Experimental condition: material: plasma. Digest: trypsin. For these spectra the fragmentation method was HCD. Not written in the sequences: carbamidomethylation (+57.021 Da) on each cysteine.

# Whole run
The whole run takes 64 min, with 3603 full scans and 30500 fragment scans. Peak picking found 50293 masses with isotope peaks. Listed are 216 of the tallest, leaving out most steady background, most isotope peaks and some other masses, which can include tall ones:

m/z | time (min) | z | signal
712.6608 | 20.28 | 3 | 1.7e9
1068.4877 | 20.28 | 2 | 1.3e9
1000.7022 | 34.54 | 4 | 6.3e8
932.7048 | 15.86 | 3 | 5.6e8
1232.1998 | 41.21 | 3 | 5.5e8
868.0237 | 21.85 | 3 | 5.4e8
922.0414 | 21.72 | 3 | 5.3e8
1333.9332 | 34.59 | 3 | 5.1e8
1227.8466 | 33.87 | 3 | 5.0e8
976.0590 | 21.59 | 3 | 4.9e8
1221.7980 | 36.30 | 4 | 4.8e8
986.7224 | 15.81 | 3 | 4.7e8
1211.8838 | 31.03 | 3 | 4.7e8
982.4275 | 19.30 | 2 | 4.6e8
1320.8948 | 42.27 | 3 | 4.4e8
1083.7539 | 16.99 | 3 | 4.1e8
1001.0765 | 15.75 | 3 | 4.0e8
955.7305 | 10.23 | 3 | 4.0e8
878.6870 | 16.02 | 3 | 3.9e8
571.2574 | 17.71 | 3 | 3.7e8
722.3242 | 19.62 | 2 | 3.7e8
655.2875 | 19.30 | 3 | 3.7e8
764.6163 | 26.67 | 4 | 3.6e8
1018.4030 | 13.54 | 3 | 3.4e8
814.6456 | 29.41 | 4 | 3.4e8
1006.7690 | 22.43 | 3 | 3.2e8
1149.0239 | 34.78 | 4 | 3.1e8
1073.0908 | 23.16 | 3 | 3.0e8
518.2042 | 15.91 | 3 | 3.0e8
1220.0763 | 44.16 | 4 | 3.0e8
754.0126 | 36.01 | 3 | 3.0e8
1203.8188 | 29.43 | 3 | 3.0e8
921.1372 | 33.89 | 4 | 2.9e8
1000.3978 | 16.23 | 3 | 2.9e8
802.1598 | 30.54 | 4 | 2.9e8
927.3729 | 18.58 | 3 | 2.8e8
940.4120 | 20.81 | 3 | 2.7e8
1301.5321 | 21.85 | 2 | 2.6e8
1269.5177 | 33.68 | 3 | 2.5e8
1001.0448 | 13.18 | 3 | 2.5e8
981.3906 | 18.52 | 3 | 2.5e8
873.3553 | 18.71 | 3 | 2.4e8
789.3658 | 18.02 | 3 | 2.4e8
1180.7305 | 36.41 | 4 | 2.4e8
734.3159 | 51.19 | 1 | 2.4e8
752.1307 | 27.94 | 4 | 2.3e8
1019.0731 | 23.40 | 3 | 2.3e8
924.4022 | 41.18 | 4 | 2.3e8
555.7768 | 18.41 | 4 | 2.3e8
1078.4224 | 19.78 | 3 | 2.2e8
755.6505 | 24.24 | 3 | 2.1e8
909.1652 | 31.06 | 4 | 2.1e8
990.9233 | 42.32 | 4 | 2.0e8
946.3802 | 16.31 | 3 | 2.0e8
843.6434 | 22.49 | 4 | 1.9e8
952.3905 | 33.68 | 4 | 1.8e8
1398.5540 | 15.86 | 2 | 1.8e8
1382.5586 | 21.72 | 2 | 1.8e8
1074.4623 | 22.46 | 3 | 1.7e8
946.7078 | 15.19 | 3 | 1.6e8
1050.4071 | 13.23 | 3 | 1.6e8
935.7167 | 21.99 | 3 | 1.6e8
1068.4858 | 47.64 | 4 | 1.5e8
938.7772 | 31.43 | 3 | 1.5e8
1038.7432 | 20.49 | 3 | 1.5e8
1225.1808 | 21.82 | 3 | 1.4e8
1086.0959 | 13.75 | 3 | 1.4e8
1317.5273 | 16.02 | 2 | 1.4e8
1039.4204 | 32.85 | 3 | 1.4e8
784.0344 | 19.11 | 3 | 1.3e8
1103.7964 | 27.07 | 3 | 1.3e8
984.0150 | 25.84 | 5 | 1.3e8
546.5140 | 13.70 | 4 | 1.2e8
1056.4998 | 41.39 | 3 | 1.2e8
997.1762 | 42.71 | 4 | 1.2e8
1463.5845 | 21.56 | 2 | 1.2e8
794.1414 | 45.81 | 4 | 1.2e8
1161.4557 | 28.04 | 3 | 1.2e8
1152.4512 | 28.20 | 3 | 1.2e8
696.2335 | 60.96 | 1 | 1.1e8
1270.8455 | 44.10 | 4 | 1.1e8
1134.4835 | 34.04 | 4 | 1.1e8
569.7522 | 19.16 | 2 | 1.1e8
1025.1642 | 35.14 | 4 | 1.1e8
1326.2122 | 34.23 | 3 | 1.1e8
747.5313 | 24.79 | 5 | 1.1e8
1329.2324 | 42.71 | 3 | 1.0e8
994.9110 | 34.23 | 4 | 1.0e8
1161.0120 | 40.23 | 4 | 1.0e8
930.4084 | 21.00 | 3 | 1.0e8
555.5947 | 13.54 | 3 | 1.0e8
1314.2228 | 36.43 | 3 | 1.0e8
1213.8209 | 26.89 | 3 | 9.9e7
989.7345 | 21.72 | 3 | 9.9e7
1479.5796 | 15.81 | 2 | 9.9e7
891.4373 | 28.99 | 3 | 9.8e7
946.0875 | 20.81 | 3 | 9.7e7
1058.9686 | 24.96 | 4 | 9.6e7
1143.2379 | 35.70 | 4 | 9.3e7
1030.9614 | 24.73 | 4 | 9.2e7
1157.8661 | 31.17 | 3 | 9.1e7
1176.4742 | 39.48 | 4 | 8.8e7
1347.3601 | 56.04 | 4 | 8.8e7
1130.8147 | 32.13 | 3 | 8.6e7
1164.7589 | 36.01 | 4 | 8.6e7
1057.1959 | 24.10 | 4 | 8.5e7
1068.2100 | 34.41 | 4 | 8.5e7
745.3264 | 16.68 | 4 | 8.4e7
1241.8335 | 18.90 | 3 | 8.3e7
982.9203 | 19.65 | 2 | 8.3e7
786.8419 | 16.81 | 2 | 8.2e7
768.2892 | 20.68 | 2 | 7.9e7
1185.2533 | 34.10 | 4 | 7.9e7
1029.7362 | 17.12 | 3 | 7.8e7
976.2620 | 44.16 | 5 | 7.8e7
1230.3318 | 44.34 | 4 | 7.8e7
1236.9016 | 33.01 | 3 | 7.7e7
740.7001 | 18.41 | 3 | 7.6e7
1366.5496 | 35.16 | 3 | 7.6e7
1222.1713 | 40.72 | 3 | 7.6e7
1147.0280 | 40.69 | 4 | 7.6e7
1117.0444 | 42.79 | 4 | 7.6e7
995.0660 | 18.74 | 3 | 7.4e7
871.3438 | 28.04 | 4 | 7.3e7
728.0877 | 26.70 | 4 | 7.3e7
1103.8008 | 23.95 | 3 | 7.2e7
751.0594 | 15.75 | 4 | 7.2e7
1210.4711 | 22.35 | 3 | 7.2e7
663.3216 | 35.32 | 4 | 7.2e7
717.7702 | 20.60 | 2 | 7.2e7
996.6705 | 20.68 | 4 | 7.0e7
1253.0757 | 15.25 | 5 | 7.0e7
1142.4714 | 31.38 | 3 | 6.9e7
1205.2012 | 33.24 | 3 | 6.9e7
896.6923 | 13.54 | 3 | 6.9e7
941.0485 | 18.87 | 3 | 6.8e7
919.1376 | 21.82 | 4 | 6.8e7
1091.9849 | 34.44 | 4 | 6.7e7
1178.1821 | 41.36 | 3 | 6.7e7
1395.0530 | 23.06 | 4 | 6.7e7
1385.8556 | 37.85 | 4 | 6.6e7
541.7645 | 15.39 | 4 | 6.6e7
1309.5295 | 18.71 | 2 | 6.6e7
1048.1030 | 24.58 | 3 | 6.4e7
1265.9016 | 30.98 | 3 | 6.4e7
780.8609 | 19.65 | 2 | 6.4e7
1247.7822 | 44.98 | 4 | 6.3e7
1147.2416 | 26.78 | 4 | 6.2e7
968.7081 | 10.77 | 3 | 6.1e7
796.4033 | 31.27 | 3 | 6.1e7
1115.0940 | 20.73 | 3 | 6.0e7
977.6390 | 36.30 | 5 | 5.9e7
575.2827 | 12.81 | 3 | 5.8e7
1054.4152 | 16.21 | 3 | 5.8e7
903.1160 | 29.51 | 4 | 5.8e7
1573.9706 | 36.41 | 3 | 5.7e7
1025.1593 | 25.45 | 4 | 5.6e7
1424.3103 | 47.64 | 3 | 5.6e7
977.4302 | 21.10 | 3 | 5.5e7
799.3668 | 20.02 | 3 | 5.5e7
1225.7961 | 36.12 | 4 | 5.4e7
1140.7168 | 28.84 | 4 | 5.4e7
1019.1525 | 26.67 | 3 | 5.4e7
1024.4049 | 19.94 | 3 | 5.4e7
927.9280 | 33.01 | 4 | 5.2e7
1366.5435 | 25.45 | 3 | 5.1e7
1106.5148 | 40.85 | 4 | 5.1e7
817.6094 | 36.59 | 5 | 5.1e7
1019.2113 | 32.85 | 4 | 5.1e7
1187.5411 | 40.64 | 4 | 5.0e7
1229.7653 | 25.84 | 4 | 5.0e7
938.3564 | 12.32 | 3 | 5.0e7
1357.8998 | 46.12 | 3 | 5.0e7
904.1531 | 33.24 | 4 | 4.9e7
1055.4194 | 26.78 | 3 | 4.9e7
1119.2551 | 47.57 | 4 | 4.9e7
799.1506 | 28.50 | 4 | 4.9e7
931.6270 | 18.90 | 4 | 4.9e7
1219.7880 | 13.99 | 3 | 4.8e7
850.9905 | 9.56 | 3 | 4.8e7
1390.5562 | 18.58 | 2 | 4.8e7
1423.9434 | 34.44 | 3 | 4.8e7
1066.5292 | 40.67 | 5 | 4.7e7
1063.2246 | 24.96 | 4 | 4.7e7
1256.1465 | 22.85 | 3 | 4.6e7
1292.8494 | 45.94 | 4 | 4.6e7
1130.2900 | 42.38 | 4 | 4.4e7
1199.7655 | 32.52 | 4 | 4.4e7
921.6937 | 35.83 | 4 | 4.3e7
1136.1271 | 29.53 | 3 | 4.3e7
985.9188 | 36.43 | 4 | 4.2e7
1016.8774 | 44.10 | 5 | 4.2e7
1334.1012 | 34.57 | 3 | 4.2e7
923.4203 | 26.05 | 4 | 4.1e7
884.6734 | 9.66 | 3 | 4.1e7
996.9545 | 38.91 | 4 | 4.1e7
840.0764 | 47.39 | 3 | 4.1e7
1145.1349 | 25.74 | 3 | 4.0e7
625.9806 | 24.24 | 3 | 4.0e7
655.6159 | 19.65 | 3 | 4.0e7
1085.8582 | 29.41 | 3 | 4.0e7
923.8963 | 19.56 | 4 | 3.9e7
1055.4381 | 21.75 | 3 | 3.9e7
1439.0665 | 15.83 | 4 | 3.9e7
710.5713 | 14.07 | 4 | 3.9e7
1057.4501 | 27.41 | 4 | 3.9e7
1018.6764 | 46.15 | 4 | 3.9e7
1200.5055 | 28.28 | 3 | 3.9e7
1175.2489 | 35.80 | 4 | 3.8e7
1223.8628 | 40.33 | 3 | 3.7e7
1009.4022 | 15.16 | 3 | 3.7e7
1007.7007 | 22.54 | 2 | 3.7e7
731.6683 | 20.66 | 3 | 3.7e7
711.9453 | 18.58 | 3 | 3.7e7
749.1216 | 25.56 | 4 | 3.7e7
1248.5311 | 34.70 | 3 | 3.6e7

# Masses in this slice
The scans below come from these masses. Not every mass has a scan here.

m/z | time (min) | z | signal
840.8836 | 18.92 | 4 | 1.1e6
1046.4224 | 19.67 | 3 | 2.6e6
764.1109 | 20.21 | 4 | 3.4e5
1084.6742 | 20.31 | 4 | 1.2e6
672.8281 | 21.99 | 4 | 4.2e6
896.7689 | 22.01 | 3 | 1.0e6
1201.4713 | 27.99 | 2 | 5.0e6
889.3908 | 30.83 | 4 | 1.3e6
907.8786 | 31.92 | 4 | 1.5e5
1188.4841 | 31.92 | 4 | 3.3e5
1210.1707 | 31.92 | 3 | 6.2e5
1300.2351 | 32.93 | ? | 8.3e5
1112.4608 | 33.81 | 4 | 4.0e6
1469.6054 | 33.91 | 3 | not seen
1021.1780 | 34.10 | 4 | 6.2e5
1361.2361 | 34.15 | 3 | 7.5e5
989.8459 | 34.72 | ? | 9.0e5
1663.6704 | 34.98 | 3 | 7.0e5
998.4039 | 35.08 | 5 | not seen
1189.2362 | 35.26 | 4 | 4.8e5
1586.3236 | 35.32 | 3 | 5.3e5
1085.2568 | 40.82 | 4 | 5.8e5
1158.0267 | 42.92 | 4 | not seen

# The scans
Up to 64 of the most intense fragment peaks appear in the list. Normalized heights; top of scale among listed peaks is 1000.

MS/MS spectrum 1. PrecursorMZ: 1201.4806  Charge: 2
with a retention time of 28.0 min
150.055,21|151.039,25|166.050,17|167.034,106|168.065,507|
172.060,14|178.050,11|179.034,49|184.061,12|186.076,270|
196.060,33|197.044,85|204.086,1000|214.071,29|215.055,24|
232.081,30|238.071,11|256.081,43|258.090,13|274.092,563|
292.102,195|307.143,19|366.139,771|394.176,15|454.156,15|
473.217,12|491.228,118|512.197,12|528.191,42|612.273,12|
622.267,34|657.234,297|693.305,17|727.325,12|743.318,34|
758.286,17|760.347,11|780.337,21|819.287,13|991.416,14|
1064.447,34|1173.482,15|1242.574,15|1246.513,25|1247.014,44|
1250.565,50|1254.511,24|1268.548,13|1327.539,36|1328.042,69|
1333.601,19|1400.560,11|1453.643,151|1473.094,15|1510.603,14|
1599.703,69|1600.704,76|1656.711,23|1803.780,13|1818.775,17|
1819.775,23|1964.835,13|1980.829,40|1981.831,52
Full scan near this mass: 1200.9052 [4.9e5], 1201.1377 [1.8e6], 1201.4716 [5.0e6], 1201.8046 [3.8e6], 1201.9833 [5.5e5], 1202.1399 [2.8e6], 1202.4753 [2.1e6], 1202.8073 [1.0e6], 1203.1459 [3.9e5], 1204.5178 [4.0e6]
Fragment assignments: 758.286 (y6); 1268.548 (y11); 1064.447 (y19++); 1510.603 (y13-NH3); 512.197 (b5-H2O)
Assignment: CNPGTGQCVCPAGWVGEQCQH
Chance of being right: 0.60
Not ruled out: something else - 0.40

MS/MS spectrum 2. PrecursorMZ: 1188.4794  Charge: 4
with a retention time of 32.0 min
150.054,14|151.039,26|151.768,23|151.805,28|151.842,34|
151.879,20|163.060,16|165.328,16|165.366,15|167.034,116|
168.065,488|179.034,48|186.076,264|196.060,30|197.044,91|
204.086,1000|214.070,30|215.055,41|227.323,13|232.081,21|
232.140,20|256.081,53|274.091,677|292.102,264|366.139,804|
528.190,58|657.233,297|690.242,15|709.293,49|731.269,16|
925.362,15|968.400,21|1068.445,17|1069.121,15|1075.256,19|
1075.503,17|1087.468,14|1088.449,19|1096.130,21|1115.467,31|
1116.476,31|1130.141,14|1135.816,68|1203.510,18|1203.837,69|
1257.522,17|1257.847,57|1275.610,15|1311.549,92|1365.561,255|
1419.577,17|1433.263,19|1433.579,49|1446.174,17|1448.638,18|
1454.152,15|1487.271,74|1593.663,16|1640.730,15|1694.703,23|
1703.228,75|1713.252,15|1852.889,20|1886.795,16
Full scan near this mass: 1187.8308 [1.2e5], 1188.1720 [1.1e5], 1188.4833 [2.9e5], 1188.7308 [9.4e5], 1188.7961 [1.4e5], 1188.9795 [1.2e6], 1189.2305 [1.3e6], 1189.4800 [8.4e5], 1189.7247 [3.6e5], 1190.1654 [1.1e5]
Fragment assignments: 232.140 (y2 +GR); 709.293 (y6); 925.362 (y8 +TD); 968.400 (b10); 1115.467 (b11 +F); 1257.522 (y20-H2O++); 1087.468 (a11); 168.065 (HexNAc-2H2O); 186.076 (HexNAc-H2O); 204.086 (HexNAc); 274.091 (NeuAc-H2O); 292.102 (NeuAc); 366.139 (HexHexNAc); 528.190 (Hex2HexNAc); 657.233 (HexHexNAcNeuAc); 1135.816 (Y1+++); 1203.510 (Y2+++); 1311.549 (Y4+++); 1365.561 (Y5+++); 1703.228 (Y1++); 1116.476 (b11 isotope); 1203.837 (Y2+++ isotope)
Assignment: GGNSNGALCHFPFLYNNHN(HexNAc3Hex4NeuAc1)YTDCTSEGR
Chance of being right: 0.90

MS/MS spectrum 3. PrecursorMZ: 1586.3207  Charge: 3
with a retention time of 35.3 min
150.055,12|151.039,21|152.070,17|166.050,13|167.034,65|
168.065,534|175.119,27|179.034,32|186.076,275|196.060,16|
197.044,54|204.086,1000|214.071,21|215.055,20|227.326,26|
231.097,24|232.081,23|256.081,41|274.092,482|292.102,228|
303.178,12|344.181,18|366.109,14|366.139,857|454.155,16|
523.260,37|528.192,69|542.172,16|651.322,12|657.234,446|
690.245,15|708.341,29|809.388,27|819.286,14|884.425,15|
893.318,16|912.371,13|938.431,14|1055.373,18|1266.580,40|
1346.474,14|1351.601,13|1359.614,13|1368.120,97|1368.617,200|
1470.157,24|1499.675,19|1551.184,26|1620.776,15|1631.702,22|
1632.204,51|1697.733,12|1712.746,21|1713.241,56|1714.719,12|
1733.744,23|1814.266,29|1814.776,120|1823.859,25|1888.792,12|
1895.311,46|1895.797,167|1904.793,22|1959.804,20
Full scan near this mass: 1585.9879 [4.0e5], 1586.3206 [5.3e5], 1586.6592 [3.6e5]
Fragment assignments: 175.119 (y1 +R); 303.178 (y2 +Q); 523.260 (y4 +GY); 651.322 (y5 +Q); 708.341 (y6 +G); 809.388 (y7 +T); 938.431 (y8 +E); 1620.776 (y15); 231.097 (b2 +TE); 344.181 (b3 +L); 912.371 (b8); 168.065 (HexNAc-2H2O); 186.076 (HexNAc-H2O); 204.086 (HexNAc); 366.139 (HexHexNAc); 528.192 (Hex2HexNAc); 1266.580 (Y0++); 1368.120 (Y1++); 1631.702 (Y4++); 1712.746 (Y5++); 1368.617 (Y1++ isotope); 1632.204 (Y4++ isotope); 1713.241 (Y5++ isotope)
Assignment: TELFSSSCPGGIMLNETGQGYQR carrying about 2223 Da of N-glycan of unsettled composition, taking the precursor as the M+2 isotope peak
Chance of being right: 0.90

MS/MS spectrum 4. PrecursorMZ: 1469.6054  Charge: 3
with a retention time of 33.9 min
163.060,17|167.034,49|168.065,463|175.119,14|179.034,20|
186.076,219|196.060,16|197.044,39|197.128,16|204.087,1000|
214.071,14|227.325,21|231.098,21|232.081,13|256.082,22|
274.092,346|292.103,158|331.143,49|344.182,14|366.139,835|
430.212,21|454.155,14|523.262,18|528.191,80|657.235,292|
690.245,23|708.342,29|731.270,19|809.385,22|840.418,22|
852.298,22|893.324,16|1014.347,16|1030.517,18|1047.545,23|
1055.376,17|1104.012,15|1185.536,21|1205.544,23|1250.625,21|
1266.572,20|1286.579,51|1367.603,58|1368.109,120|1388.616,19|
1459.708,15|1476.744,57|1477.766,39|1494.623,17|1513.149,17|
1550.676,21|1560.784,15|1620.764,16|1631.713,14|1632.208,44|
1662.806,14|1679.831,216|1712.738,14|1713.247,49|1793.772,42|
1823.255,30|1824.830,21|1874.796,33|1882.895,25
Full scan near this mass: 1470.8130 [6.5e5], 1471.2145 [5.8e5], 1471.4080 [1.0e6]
Fragment assignments: 175.119 (y1 +R); 523.262 (y4 +GYQ); 708.342 (y6 +GQ); 809.385 (y7 +T); 1620.764 (y15); 231.098 (b2 +TE); 344.182 (b3 +L); 1367.603 (b13); 1824.830 (b17); 168.065 (HexNAc-2H2O); 186.076 (HexNAc-H2O); 204.087 (HexNAc); 274.092 (NeuAc-H2O); 292.103 (NeuAc); 366.139 (HexHexNAc); 528.191 (Hex2HexNAc); 657.235 (HexHexNAcNeuAc); 1266.572 (Y0++); 1368.109 (Y1++); 1550.676 (Y3++); 1631.713 (Y4++); 1712.738 (Y5++); 1632.208 (Y4++ isotope); 1713.247 (Y5++ isotope)
Assignment: TELFSSSCPGGIMLN(HexNAc3Hex6NeuAc1)ETGQGYQR isolated at M+2
Chance of being right: 0.90

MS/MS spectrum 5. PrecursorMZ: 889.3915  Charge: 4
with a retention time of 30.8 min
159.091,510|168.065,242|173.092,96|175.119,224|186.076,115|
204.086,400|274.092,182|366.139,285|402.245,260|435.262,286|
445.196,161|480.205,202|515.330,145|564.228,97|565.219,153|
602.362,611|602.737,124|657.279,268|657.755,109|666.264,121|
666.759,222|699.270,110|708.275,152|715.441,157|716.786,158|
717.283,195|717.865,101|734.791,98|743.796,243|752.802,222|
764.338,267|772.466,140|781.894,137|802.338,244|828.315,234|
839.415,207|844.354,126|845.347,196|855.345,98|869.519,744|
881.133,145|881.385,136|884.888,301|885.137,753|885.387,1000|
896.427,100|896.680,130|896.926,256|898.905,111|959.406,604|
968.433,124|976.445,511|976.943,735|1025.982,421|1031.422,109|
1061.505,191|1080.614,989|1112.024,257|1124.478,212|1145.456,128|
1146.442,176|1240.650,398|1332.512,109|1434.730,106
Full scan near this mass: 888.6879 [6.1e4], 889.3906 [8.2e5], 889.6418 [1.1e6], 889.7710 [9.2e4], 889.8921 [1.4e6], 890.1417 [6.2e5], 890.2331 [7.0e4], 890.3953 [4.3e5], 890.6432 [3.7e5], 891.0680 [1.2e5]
Fragment assignments: 175.119 (y1 +R); 402.245 (y4 +GAV); 515.330 (y5 +L); 602.362 (y6 +S); 715.441 (y7 +I); 772.466 (y8 +G); 869.519 (y9 +P); 435.262 (y9++); 1080.614 (y11 +PN); 1240.650 (y12 +C); 1434.730 (y14 +GH); 717.865 (y14++); 781.894 (y16++ +GA); 896.427 (y18++ +DN); 976.445 (y19++ +C); 1025.982 (y20++ +V); 1061.505 (y21++ +A); 1112.024 (y22++ +T); 445.196 (b3 +QCR); 657.279 (b5 +PN(deam)); 845.347 (b7 +GM); 1031.422 (b8 +W); 1146.442 (b9 +D); 1332.512 (b11 +GE); 666.759 (b11++); 717.283 (b12++ +T); 752.802 (b13++ +A); 802.338 (b14++ +V); 828.315 (b7-NH3); 565.219 (b9-NH3++); 657.755 (b11-H2O++); 708.275 (b12-H2O++); 743.796 (b13-H2O++); 884.888 (parent-H2O++++); 885.137 (parent-NH3++++); 173.092 (internal TA); 159.091 (immonium W); 885.387 (parent-NH3++++ isotope); 976.943 (y19++ isotope)
Assignment: QCRPN(deam)GMWDGETAVCDNGAGHCPNPGISLGAVR
Chance of being right: 0.95

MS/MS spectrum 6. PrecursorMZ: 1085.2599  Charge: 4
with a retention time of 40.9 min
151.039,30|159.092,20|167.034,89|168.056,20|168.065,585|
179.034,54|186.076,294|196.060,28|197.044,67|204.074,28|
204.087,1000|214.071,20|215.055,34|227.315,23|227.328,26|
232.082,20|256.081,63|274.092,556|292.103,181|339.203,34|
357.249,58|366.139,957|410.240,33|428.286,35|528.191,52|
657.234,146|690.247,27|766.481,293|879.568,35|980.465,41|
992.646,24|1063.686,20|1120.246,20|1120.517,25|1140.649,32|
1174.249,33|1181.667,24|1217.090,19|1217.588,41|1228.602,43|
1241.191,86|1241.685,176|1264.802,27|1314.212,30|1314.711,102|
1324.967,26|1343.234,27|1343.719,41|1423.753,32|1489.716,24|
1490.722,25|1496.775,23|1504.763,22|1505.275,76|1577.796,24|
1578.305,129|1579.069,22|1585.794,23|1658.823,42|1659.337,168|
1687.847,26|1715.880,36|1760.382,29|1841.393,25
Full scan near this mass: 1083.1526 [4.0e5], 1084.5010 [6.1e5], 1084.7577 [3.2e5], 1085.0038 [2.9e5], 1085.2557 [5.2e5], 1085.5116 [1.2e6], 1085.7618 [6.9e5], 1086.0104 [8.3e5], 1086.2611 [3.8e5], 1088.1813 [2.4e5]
Fragment assignments: 357.249 (y3 +PLK); 428.286 (y4 +A); 766.481 (y7 +PLQ); 879.568 (y8 +I); 992.646 (y9 +L); 1063.686 (y10 +A); 168.065 (HexNAc-2H2O); 186.076 (HexNAc-H2O); 204.087 (HexNAc); 274.092 (NeuAc-H2O); 292.103 (NeuAc); 366.139 (HexHexNAc); 528.191 (Hex2HexNAc); 657.234 (HexHexNAcNeuAc); 1241.191 (Y1++); 1314.212 (Y1+Fuc++); 1423.753 (Y3++); 1504.763 (Y4++); 1585.794 (Y5++); 339.203 (internal PLQ); 410.240 (internal PLQA); 1241.685 (Y1++ isotope); 1505.275 (Y4++ isotope)
Assignment: IYSN(HexNAc4Hex5Fuc1NeuAc1)HSALESLALIPLQAPLK
Chance of being right: 0.90

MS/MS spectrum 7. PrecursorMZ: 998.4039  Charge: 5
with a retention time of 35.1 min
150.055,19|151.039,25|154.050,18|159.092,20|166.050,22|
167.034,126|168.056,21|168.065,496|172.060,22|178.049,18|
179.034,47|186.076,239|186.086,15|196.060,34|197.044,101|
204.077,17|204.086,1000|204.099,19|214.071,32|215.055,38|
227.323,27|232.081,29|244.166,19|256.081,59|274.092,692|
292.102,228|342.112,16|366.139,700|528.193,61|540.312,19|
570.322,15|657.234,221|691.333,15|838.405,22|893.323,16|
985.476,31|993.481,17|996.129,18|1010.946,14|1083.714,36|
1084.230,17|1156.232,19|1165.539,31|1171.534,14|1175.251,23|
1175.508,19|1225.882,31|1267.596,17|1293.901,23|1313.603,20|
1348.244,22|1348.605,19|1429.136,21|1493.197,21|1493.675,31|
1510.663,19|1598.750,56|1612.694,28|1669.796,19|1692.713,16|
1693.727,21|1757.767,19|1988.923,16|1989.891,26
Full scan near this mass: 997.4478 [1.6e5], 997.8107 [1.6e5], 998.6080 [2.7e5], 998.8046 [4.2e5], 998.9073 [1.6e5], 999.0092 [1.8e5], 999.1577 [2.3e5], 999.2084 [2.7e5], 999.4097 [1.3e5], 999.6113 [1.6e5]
Fragment assignments: 691.333 (y6); 838.405 (y7 +F); 985.476 (y8 +F); 1598.750 (y15); 1669.796 (y16 +A); 168.065 (HexNAc-2H2O); 186.076 (HexNAc-H2O); 204.086 (HexNAc); 274.092 (NeuAc-H2O); 292.102 (NeuAc); 366.139 (HexHexNAc); 528.193 (Hex2HexNAc); 657.234 (HexHexNAcNeuAc); 1165.539 (Y1++); 1429.136 (Y4++); 186.086 (internal QG)
Assignment: EN(HexNAc5Hex6NeuAc3)LTAPGSDSAVFFEQGTTR
Chance of being right: 0.90

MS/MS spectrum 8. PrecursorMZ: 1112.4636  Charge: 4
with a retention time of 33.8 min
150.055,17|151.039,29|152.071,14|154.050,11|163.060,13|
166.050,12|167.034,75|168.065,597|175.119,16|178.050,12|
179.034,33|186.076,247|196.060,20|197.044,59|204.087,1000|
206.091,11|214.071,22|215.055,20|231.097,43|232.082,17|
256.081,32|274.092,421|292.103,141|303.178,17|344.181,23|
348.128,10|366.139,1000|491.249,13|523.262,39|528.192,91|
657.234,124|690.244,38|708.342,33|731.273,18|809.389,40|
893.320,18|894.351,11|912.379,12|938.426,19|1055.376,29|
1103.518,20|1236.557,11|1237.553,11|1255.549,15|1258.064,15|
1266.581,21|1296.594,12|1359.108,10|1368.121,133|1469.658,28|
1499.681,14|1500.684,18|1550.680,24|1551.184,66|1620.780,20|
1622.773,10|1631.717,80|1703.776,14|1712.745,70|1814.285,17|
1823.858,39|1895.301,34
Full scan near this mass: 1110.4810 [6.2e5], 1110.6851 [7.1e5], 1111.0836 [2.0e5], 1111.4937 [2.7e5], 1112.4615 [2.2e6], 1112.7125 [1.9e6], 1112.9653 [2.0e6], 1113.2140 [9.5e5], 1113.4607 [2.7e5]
Fragment assignments: 175.119 (y1 +R); 303.178 (y2 +Q); 523.262 (y4 +GY); 708.342 (y6 +GQ); 809.389 (y7 +T); 938.426 (y8 +E); 1296.594 (y11 +MLN); 1620.780 (y15); 231.097 (b2 +TE); 344.181 (b3 +L); 491.249 (b4 +F); 912.379 (b8); 1236.557 (b12); 168.065 (HexNAc-2H2O); 186.076 (HexNAc-H2O); 204.087 (HexNAc); 274.092 (NeuAc-H2O); 292.103 (NeuAc); 366.139 (HexHexNAc); 528.192 (Hex2HexNAc); 657.234 (HexHexNAcNeuAc); 1266.581 (Y0++); 1368.121 (Y1++); 1469.658 (Y2++); 1550.680 (Y3++); 1631.717 (Y4++); 1712.745 (Y5++); 1237.553 (b12 isotope); 1551.184 (Y3++ isotope)
Assignment: TELFSSSCPGGIMLN(HexNAc4Hex5NeuAc1)ETGQGYQR isolated at M+1
Chance of being right: 0.90

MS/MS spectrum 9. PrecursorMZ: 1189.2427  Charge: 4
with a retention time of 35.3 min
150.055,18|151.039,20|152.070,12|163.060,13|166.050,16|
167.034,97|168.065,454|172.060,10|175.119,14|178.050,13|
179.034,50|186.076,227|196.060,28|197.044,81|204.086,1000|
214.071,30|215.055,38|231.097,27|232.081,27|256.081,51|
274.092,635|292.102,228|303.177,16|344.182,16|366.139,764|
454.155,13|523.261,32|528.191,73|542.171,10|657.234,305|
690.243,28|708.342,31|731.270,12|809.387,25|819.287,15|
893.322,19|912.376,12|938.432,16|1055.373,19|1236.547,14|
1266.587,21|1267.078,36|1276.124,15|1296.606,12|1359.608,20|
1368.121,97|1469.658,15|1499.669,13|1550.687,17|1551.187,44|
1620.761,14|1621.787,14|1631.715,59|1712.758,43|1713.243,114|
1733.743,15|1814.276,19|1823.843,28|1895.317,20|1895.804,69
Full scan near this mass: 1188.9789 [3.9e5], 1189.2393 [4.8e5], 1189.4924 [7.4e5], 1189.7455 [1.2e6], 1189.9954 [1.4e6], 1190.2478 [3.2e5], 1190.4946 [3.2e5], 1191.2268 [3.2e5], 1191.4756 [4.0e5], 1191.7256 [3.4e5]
Fragment assignments: 175.119 (y1 +R); 303.177 (y2 +Q); 523.261 (y4 +GY); 708.342 (y6 +GQ); 809.387 (y7 +T); 938.432 (y8 +E); 1296.606 (y11 +MLN); 231.097 (b2 +TE); 344.182 (b3 +L); 912.376 (b8); 1236.547 (b12); 168.065 (HexNAc-2H2O); 186.076 (HexNAc-H2O); 204.086 (HexNAc); 274.092 (NeuAc-H2O); 292.102 (NeuAc); 366.139 (HexHexNAc); 528.191 (Hex2HexNAc); 657.234 (HexHexNAcNeuAc); 1266.587 (Y0++); 1368.121 (Y1++); 1469.658 (Y2++); 1550.687 (Y3++); 1631.715 (Y4++); 1267.078 (Y0++ isotope); 1551.187 (Y3++ isotope)
Assignment: TELFSSSCPGGIMLNETGQGYQR with an N-glycan of about 2222 Da, composition not settled
Chance of being right: 0.90

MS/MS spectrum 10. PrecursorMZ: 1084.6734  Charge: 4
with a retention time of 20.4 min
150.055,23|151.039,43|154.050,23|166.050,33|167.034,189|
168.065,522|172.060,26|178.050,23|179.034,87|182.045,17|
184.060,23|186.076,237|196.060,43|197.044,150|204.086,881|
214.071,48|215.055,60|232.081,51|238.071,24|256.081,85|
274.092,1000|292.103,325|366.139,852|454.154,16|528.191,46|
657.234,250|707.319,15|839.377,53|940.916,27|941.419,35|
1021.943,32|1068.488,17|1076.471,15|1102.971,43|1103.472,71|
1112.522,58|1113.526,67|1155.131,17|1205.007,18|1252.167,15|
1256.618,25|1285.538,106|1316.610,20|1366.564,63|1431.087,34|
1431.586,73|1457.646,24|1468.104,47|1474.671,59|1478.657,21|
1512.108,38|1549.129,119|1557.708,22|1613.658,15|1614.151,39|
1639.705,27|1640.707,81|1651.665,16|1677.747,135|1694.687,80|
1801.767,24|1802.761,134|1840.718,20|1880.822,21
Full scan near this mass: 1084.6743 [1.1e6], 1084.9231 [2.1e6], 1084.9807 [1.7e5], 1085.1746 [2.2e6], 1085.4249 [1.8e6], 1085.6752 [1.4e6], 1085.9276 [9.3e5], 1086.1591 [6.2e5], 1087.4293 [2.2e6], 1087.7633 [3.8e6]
Fragment assignments: none
Assignment: unassigned

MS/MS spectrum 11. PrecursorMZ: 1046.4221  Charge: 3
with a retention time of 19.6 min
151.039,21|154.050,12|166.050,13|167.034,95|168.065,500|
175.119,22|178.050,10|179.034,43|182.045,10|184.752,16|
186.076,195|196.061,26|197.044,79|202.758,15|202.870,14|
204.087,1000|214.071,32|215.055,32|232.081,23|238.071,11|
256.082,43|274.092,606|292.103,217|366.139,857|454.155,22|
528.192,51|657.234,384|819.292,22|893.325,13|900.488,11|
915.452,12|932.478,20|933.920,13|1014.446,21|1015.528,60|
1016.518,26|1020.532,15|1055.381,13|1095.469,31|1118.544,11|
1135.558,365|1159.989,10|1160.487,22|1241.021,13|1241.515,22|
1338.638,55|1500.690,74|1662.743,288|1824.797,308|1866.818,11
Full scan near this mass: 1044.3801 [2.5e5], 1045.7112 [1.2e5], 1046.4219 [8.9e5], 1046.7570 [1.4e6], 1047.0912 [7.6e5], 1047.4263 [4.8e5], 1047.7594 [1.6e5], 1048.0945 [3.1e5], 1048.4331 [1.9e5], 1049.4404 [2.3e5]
Fragment assignments: none
Assignment: no confident match

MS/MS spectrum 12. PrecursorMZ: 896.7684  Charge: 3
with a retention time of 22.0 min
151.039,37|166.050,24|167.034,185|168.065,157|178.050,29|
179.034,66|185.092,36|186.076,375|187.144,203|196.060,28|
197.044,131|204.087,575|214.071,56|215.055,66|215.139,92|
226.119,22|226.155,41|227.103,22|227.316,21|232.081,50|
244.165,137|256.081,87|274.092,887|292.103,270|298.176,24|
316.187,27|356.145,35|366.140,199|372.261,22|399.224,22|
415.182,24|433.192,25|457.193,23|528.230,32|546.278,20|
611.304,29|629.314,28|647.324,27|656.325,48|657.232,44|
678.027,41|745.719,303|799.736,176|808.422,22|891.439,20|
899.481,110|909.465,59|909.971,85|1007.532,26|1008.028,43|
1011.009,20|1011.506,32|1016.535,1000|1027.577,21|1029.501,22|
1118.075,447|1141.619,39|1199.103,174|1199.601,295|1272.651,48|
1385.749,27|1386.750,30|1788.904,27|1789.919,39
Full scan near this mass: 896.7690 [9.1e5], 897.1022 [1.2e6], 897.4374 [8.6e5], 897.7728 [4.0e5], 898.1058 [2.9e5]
Fragment assignments: 244.165 (y2 +PK); 372.261 (y3 +K); 899.481 (y8); 1027.577 (y9 +K); 1141.619 (y10 +N); 1272.651 (y11 +M); 1385.749 (y12 +I); 808.422 (y14++ +TE); 909.465 (y16++ +TT); 215.139 (b2 +TI); 316.187 (b3 +T); 647.324 (b6 +TTE); 1788.904 (b16); 226.155 (y2-H2O); 298.176 (b3-H2O); 399.224 (b4-H2O); 629.314 (b6-H2O); 187.144 (a2); 168.065 (HexNAc-2H2O); 186.076 (HexNAc-H2O); 204.087 (HexNAc); 274.092 (NeuAc-H2O); 292.103 (NeuAc); 366.140 (HexHexNAc); 657.232 (HexHexNAcNeuAc); 678.027 (Y0+++); 745.719 (Y1+++); 1016.535 (Y0++); 1118.075 (Y1++); 227.103 (internal PE); 356.145 (internal PEE); 433.192 (internal TTTE); 457.193 (internal PEET); 528.230 (internal PEETA); 656.325 (internal PEETAK); 909.971 (y16++ isotope); 1386.750 (y12 isotope); 1789.919 (b16 isotope)
Assignment: TITTTEIMNKPEETAKPK plus O-linked sugar of composition HexNAc1Hex1NeuAc1 (+656.228 Da), site not determined
Chance of being right: 0.90

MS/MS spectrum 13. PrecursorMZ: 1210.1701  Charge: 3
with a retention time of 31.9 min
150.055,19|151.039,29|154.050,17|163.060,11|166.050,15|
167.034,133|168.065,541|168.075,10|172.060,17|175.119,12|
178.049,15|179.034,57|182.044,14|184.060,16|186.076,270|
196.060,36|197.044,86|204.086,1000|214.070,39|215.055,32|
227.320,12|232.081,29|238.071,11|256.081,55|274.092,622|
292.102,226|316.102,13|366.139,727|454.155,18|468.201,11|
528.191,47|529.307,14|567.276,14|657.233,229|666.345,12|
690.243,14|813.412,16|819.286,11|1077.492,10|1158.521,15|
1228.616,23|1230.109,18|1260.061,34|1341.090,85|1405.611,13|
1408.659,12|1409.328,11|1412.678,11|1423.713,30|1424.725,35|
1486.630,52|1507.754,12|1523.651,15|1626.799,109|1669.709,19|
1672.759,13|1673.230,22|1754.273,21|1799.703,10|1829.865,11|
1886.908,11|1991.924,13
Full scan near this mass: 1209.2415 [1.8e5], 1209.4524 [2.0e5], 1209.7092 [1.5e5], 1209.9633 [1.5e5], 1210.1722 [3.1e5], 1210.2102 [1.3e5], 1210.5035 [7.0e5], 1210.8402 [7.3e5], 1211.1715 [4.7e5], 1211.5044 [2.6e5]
Fragment assignments: 567.276 (y5); 666.345 (y6 +V); 813.412 (y7 +F); 168.065 (HexNAc-2H2O); 186.076 (HexNAc-H2O); 204.086 (HexNAc); 274.092 (NeuAc-H2O); 292.102 (NeuAc); 366.139 (HexHexNAc); 528.191 (Hex2HexNAc); 657.233 (HexHexNAcNeuAc); 1077.492 (Y4++); 1158.521 (Y5++); 1423.713 (Y0); 1626.799 (Y1); 1829.865 (Y2); 1991.924 (Y3); 1424.725 (Y0 isotope)
Assignment: AGPN(HexNAc4Hex5NeuAc2)GTLFVADAYK
Chance of being right: 0.90

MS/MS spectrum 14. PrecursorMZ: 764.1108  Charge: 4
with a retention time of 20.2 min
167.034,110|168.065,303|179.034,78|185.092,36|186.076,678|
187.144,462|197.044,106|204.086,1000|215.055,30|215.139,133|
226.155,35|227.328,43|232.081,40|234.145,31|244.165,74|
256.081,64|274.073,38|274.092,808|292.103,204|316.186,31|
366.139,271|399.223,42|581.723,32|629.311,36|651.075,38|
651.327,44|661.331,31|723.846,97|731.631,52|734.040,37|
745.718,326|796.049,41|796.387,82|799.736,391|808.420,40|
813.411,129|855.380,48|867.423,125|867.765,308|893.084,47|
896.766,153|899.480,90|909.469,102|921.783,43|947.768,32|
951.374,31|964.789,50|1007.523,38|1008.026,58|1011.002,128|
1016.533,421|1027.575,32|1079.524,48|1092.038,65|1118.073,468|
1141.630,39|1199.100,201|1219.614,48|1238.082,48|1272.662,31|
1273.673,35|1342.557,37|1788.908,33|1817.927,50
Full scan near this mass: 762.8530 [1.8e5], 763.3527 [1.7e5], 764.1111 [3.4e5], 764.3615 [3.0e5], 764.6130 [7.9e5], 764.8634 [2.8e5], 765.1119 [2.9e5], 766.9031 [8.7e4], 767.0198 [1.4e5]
Fragment assignments: 244.165 (y2 +PK); 899.480 (y8); 1027.575 (y9 +K); 1141.630 (y10 +N); 1272.662 (y11 +M); 808.420 (y14++ +TEI); 1817.927 (y16 +TT); 909.469 (y16++); 215.139 (b2 +TI); 316.186 (b3 +T); 1788.908 (b16); 226.155 (y2-H2O); 399.223 (b4-H2O); 629.311 (b6-H2O); 187.144 (a2); 168.065 (HexNAc-2H2O); 186.076 (HexNAc-H2O); 204.086 (HexNAc); 274.092 (NeuAc-H2O); 292.103 (NeuAc); 366.139 (HexHexNAc); 745.718 (Y1+++); 1016.533 (Y0++); 1118.073 (Y1++); 1273.673 (y11 isotope)
Assignment: TITTTEIMNKPEETAKPK, carrying O-linked sugar of composition HexNAc2Hex2NeuAc1 (+1021.360 Da) at an undetermined site
Chance of being right: 0.90

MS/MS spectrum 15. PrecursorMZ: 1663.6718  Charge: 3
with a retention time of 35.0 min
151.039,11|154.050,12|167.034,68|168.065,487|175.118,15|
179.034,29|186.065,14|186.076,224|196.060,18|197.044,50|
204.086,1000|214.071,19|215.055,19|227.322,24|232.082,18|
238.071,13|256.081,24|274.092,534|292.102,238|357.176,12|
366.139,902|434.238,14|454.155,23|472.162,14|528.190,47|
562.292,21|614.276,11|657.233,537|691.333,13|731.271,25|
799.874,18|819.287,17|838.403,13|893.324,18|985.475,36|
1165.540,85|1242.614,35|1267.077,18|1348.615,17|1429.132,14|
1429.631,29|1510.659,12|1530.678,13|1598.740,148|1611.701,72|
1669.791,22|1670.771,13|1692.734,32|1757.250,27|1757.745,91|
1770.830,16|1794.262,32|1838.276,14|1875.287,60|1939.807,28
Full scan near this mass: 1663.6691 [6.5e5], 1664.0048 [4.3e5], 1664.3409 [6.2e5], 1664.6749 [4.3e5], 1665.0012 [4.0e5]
Fragment assignments: 175.118 (y1 +R); 434.238 (y4 +GTT); 562.292 (y5 +Q); 691.333 (y6 +E); 838.403 (y7 +F); 985.475 (y8 +F); 1242.614 (y11 +SAV); 1598.740 (y15); 799.874 (y15++); 1669.791 (y16 +A); 1770.830 (y17 +T); 357.176 (b3 +ENL); 168.065 (HexNAc-2H2O); 186.076 (HexNAc-H2O); 204.086 (HexNAc); 274.092 (NeuAc-H2O); 292.102 (NeuAc); 366.139 (HexHexNAc); 528.190 (Hex2HexNAc); 657.233 (HexHexNAcNeuAc); 1165.540 (Y1++); 1267.077 (Y2++); 1429.132 (Y4++); 1429.631 (Y4++ isotope)
Assignment: EN(HexNAc5Hex6NeuAc3)LTAPGSDSAVFFEQGTTR isolated at M+1
Chance of being right: 0.90

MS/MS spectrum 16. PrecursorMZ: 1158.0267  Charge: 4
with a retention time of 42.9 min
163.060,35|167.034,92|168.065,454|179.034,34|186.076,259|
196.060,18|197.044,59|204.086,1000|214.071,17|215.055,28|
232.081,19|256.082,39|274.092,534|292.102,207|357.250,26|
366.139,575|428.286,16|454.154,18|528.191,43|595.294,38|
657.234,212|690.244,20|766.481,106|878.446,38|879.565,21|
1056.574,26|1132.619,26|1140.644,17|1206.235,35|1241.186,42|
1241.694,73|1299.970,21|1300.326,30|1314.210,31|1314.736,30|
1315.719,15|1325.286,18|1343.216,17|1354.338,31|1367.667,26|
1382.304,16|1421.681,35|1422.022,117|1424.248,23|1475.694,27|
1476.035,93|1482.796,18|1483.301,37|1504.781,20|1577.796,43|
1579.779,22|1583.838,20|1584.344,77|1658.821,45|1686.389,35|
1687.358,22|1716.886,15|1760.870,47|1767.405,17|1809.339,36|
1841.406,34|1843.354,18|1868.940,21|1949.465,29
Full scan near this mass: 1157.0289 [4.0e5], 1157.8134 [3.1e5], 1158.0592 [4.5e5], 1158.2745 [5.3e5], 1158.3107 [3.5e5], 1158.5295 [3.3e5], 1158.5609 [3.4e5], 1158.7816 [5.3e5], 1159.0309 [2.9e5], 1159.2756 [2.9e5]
Fragment assignments: 357.250 (y3 +PLK); 428.286 (y4 +A); 766.481 (y7 +PLQ); 879.565 (y8 +I); 168.065 (HexNAc-2H2O); 186.076 (HexNAc-H2O); 204.086 (HexNAc); 274.092 (NeuAc-H2O); 292.102 (NeuAc); 366.139 (HexHexNAc); 528.191 (Hex2HexNAc); 657.234 (HexHexNAcNeuAc); 1241.186 (Y1++); 1314.210 (Y1+Fuc++); 1504.781 (Y4++); 1241.694 (Y1++ isotope)
Assignment: IYSN(HexNAc4Hex5Fuc1NeuAc2)HSALESLALIPLQAPLK
Chance of being right: 0.90

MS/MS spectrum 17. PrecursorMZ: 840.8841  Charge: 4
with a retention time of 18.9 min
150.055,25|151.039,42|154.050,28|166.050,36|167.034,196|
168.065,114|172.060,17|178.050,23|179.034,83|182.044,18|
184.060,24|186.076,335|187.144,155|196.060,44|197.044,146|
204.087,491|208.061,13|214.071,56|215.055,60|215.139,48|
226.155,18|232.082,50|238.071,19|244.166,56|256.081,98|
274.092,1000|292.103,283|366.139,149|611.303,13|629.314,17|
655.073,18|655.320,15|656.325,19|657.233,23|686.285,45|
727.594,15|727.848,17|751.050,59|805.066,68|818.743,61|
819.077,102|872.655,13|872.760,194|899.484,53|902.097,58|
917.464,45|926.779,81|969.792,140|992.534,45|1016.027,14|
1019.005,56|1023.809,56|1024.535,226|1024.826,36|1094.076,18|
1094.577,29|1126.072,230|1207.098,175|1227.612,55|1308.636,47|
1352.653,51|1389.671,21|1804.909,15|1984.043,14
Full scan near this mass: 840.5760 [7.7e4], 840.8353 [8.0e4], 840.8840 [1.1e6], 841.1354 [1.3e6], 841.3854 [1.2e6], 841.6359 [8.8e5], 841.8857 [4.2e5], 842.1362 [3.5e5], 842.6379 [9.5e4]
Fragment assignments: none
Assignment: not identified

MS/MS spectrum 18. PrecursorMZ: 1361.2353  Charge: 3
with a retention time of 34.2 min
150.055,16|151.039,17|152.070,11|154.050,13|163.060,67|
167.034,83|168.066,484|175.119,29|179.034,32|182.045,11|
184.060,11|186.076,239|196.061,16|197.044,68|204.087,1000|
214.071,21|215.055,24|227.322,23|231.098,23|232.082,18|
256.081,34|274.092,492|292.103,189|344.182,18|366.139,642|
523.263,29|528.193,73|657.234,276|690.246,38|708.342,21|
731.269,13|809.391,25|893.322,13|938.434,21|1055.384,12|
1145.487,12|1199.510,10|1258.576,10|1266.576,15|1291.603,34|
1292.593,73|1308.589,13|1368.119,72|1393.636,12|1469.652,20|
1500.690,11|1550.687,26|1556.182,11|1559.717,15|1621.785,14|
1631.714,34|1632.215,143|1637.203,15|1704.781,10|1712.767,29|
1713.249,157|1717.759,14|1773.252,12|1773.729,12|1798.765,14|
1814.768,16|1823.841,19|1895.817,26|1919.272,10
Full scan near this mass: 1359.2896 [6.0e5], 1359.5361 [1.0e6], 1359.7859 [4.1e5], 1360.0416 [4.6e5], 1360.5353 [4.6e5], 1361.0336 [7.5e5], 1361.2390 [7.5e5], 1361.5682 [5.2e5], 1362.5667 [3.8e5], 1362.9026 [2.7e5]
Fragment assignments: 175.119 (y1 +R); 523.263 (y4 +GYQ); 708.342 (y6 +GQ); 809.391 (y7 +T); 938.434 (y8 +E); 231.098 (b2 +TE); 344.182 (b3 +L); 168.066 (HexNAc-2H2O); 186.076 (HexNAc-H2O); 204.087 (HexNAc); 274.092 (NeuAc-H2O); 292.103 (NeuAc); 366.139 (HexHexNAc); 528.193 (Hex2HexNAc); 657.234 (HexHexNAcNeuAc); 1266.576 (Y0++); 1368.119 (Y1++); 1469.652 (Y2++); 1550.687 (Y3++); 1631.714 (Y4++); 1632.215 (Y4++ isotope)
Assignment: TELFSSSCPGGIMLN(HexNAc3Hex4NeuAc1)ETGQGYQR isolated at M+1
Chance of being right: 0.90

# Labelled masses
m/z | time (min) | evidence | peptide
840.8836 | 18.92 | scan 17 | not assigned
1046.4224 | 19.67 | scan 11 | not assigned
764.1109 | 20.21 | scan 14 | TITTTEIMNKPEETAKPK, carrying O-linked sugar of composition HexNAc2Hex2NeuAc1 (+1021.360 Da) at an undetermined site
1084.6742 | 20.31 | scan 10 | not assigned
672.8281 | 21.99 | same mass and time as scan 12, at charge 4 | TITTTEIMNKPEETAKPK with O-linked sugar of composition HexNAc1Hex1NeuAc1 (+656.228 Da); the site is not settled
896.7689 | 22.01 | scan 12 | TITTTEIMNKPEETAKPK with O-linked sugar of composition HexNAc1Hex1NeuAc1 (+656.228 Da); the site is not settled
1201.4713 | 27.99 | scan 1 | CNPGTGQCVCPAGWVGEQCQH (uncertain)
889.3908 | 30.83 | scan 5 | QCRPN(deam)GMWDGETAVCDNGAGHCPNPGISLGAVR
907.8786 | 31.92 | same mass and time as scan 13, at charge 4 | AGPN(HexNAc4Hex5NeuAc2)GTLFVADAYK
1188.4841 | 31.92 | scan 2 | GGNSNGALCHFPFLYNNHN(HexNAc3Hex4NeuAc1)YTDCTSEGR
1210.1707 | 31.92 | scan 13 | AGPN(HexNAc4Hex5NeuAc2)GTLFVADAYK
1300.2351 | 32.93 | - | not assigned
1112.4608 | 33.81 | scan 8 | TELFSSSCPGGIMLN(HexNAc4Hex5NeuAc1)ETGQGYQR isolated at M+1
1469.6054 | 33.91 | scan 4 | TELFSSSCPGGIMLN(HexNAc3Hex6NeuAc1)ETGQGYQR isolated at M+2
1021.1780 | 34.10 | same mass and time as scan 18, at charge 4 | TELFSSSCPGGIMLN(HexNAc3Hex4NeuAc1)ETGQGYQR isolated at M+1
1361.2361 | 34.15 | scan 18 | TELFSSSCPGGIMLN(HexNAc3Hex4NeuAc1)ETGQGYQR isolated at M+1
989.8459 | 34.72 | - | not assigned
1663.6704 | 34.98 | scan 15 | EN(HexNAc5Hex6NeuAc3)LTAPGSDSAVFFEQGTTR isolated at M+1
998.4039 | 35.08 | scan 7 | EN(HexNAc5Hex6NeuAc3)LTAPGSDSAVFFEQGTTR
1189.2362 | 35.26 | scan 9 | TELFSSSCPGGIMLNETGQGYQR plus an N-glycan near 2222 Da; its composition is open
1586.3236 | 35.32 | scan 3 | TELFSSSCPGGIMLNETGQGYQR plus an N-glycan near 2223 Da; its composition is open, taking the precursor as the M+2 isotope peak
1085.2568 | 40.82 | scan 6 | IYSN(HexNAc4Hex5Fuc1NeuAc1)HSALESLALIPLQAPLK
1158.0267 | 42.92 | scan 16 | IYSN(HexNAc4Hex5Fuc1NeuAc2)HSALESLALIPLQAPLK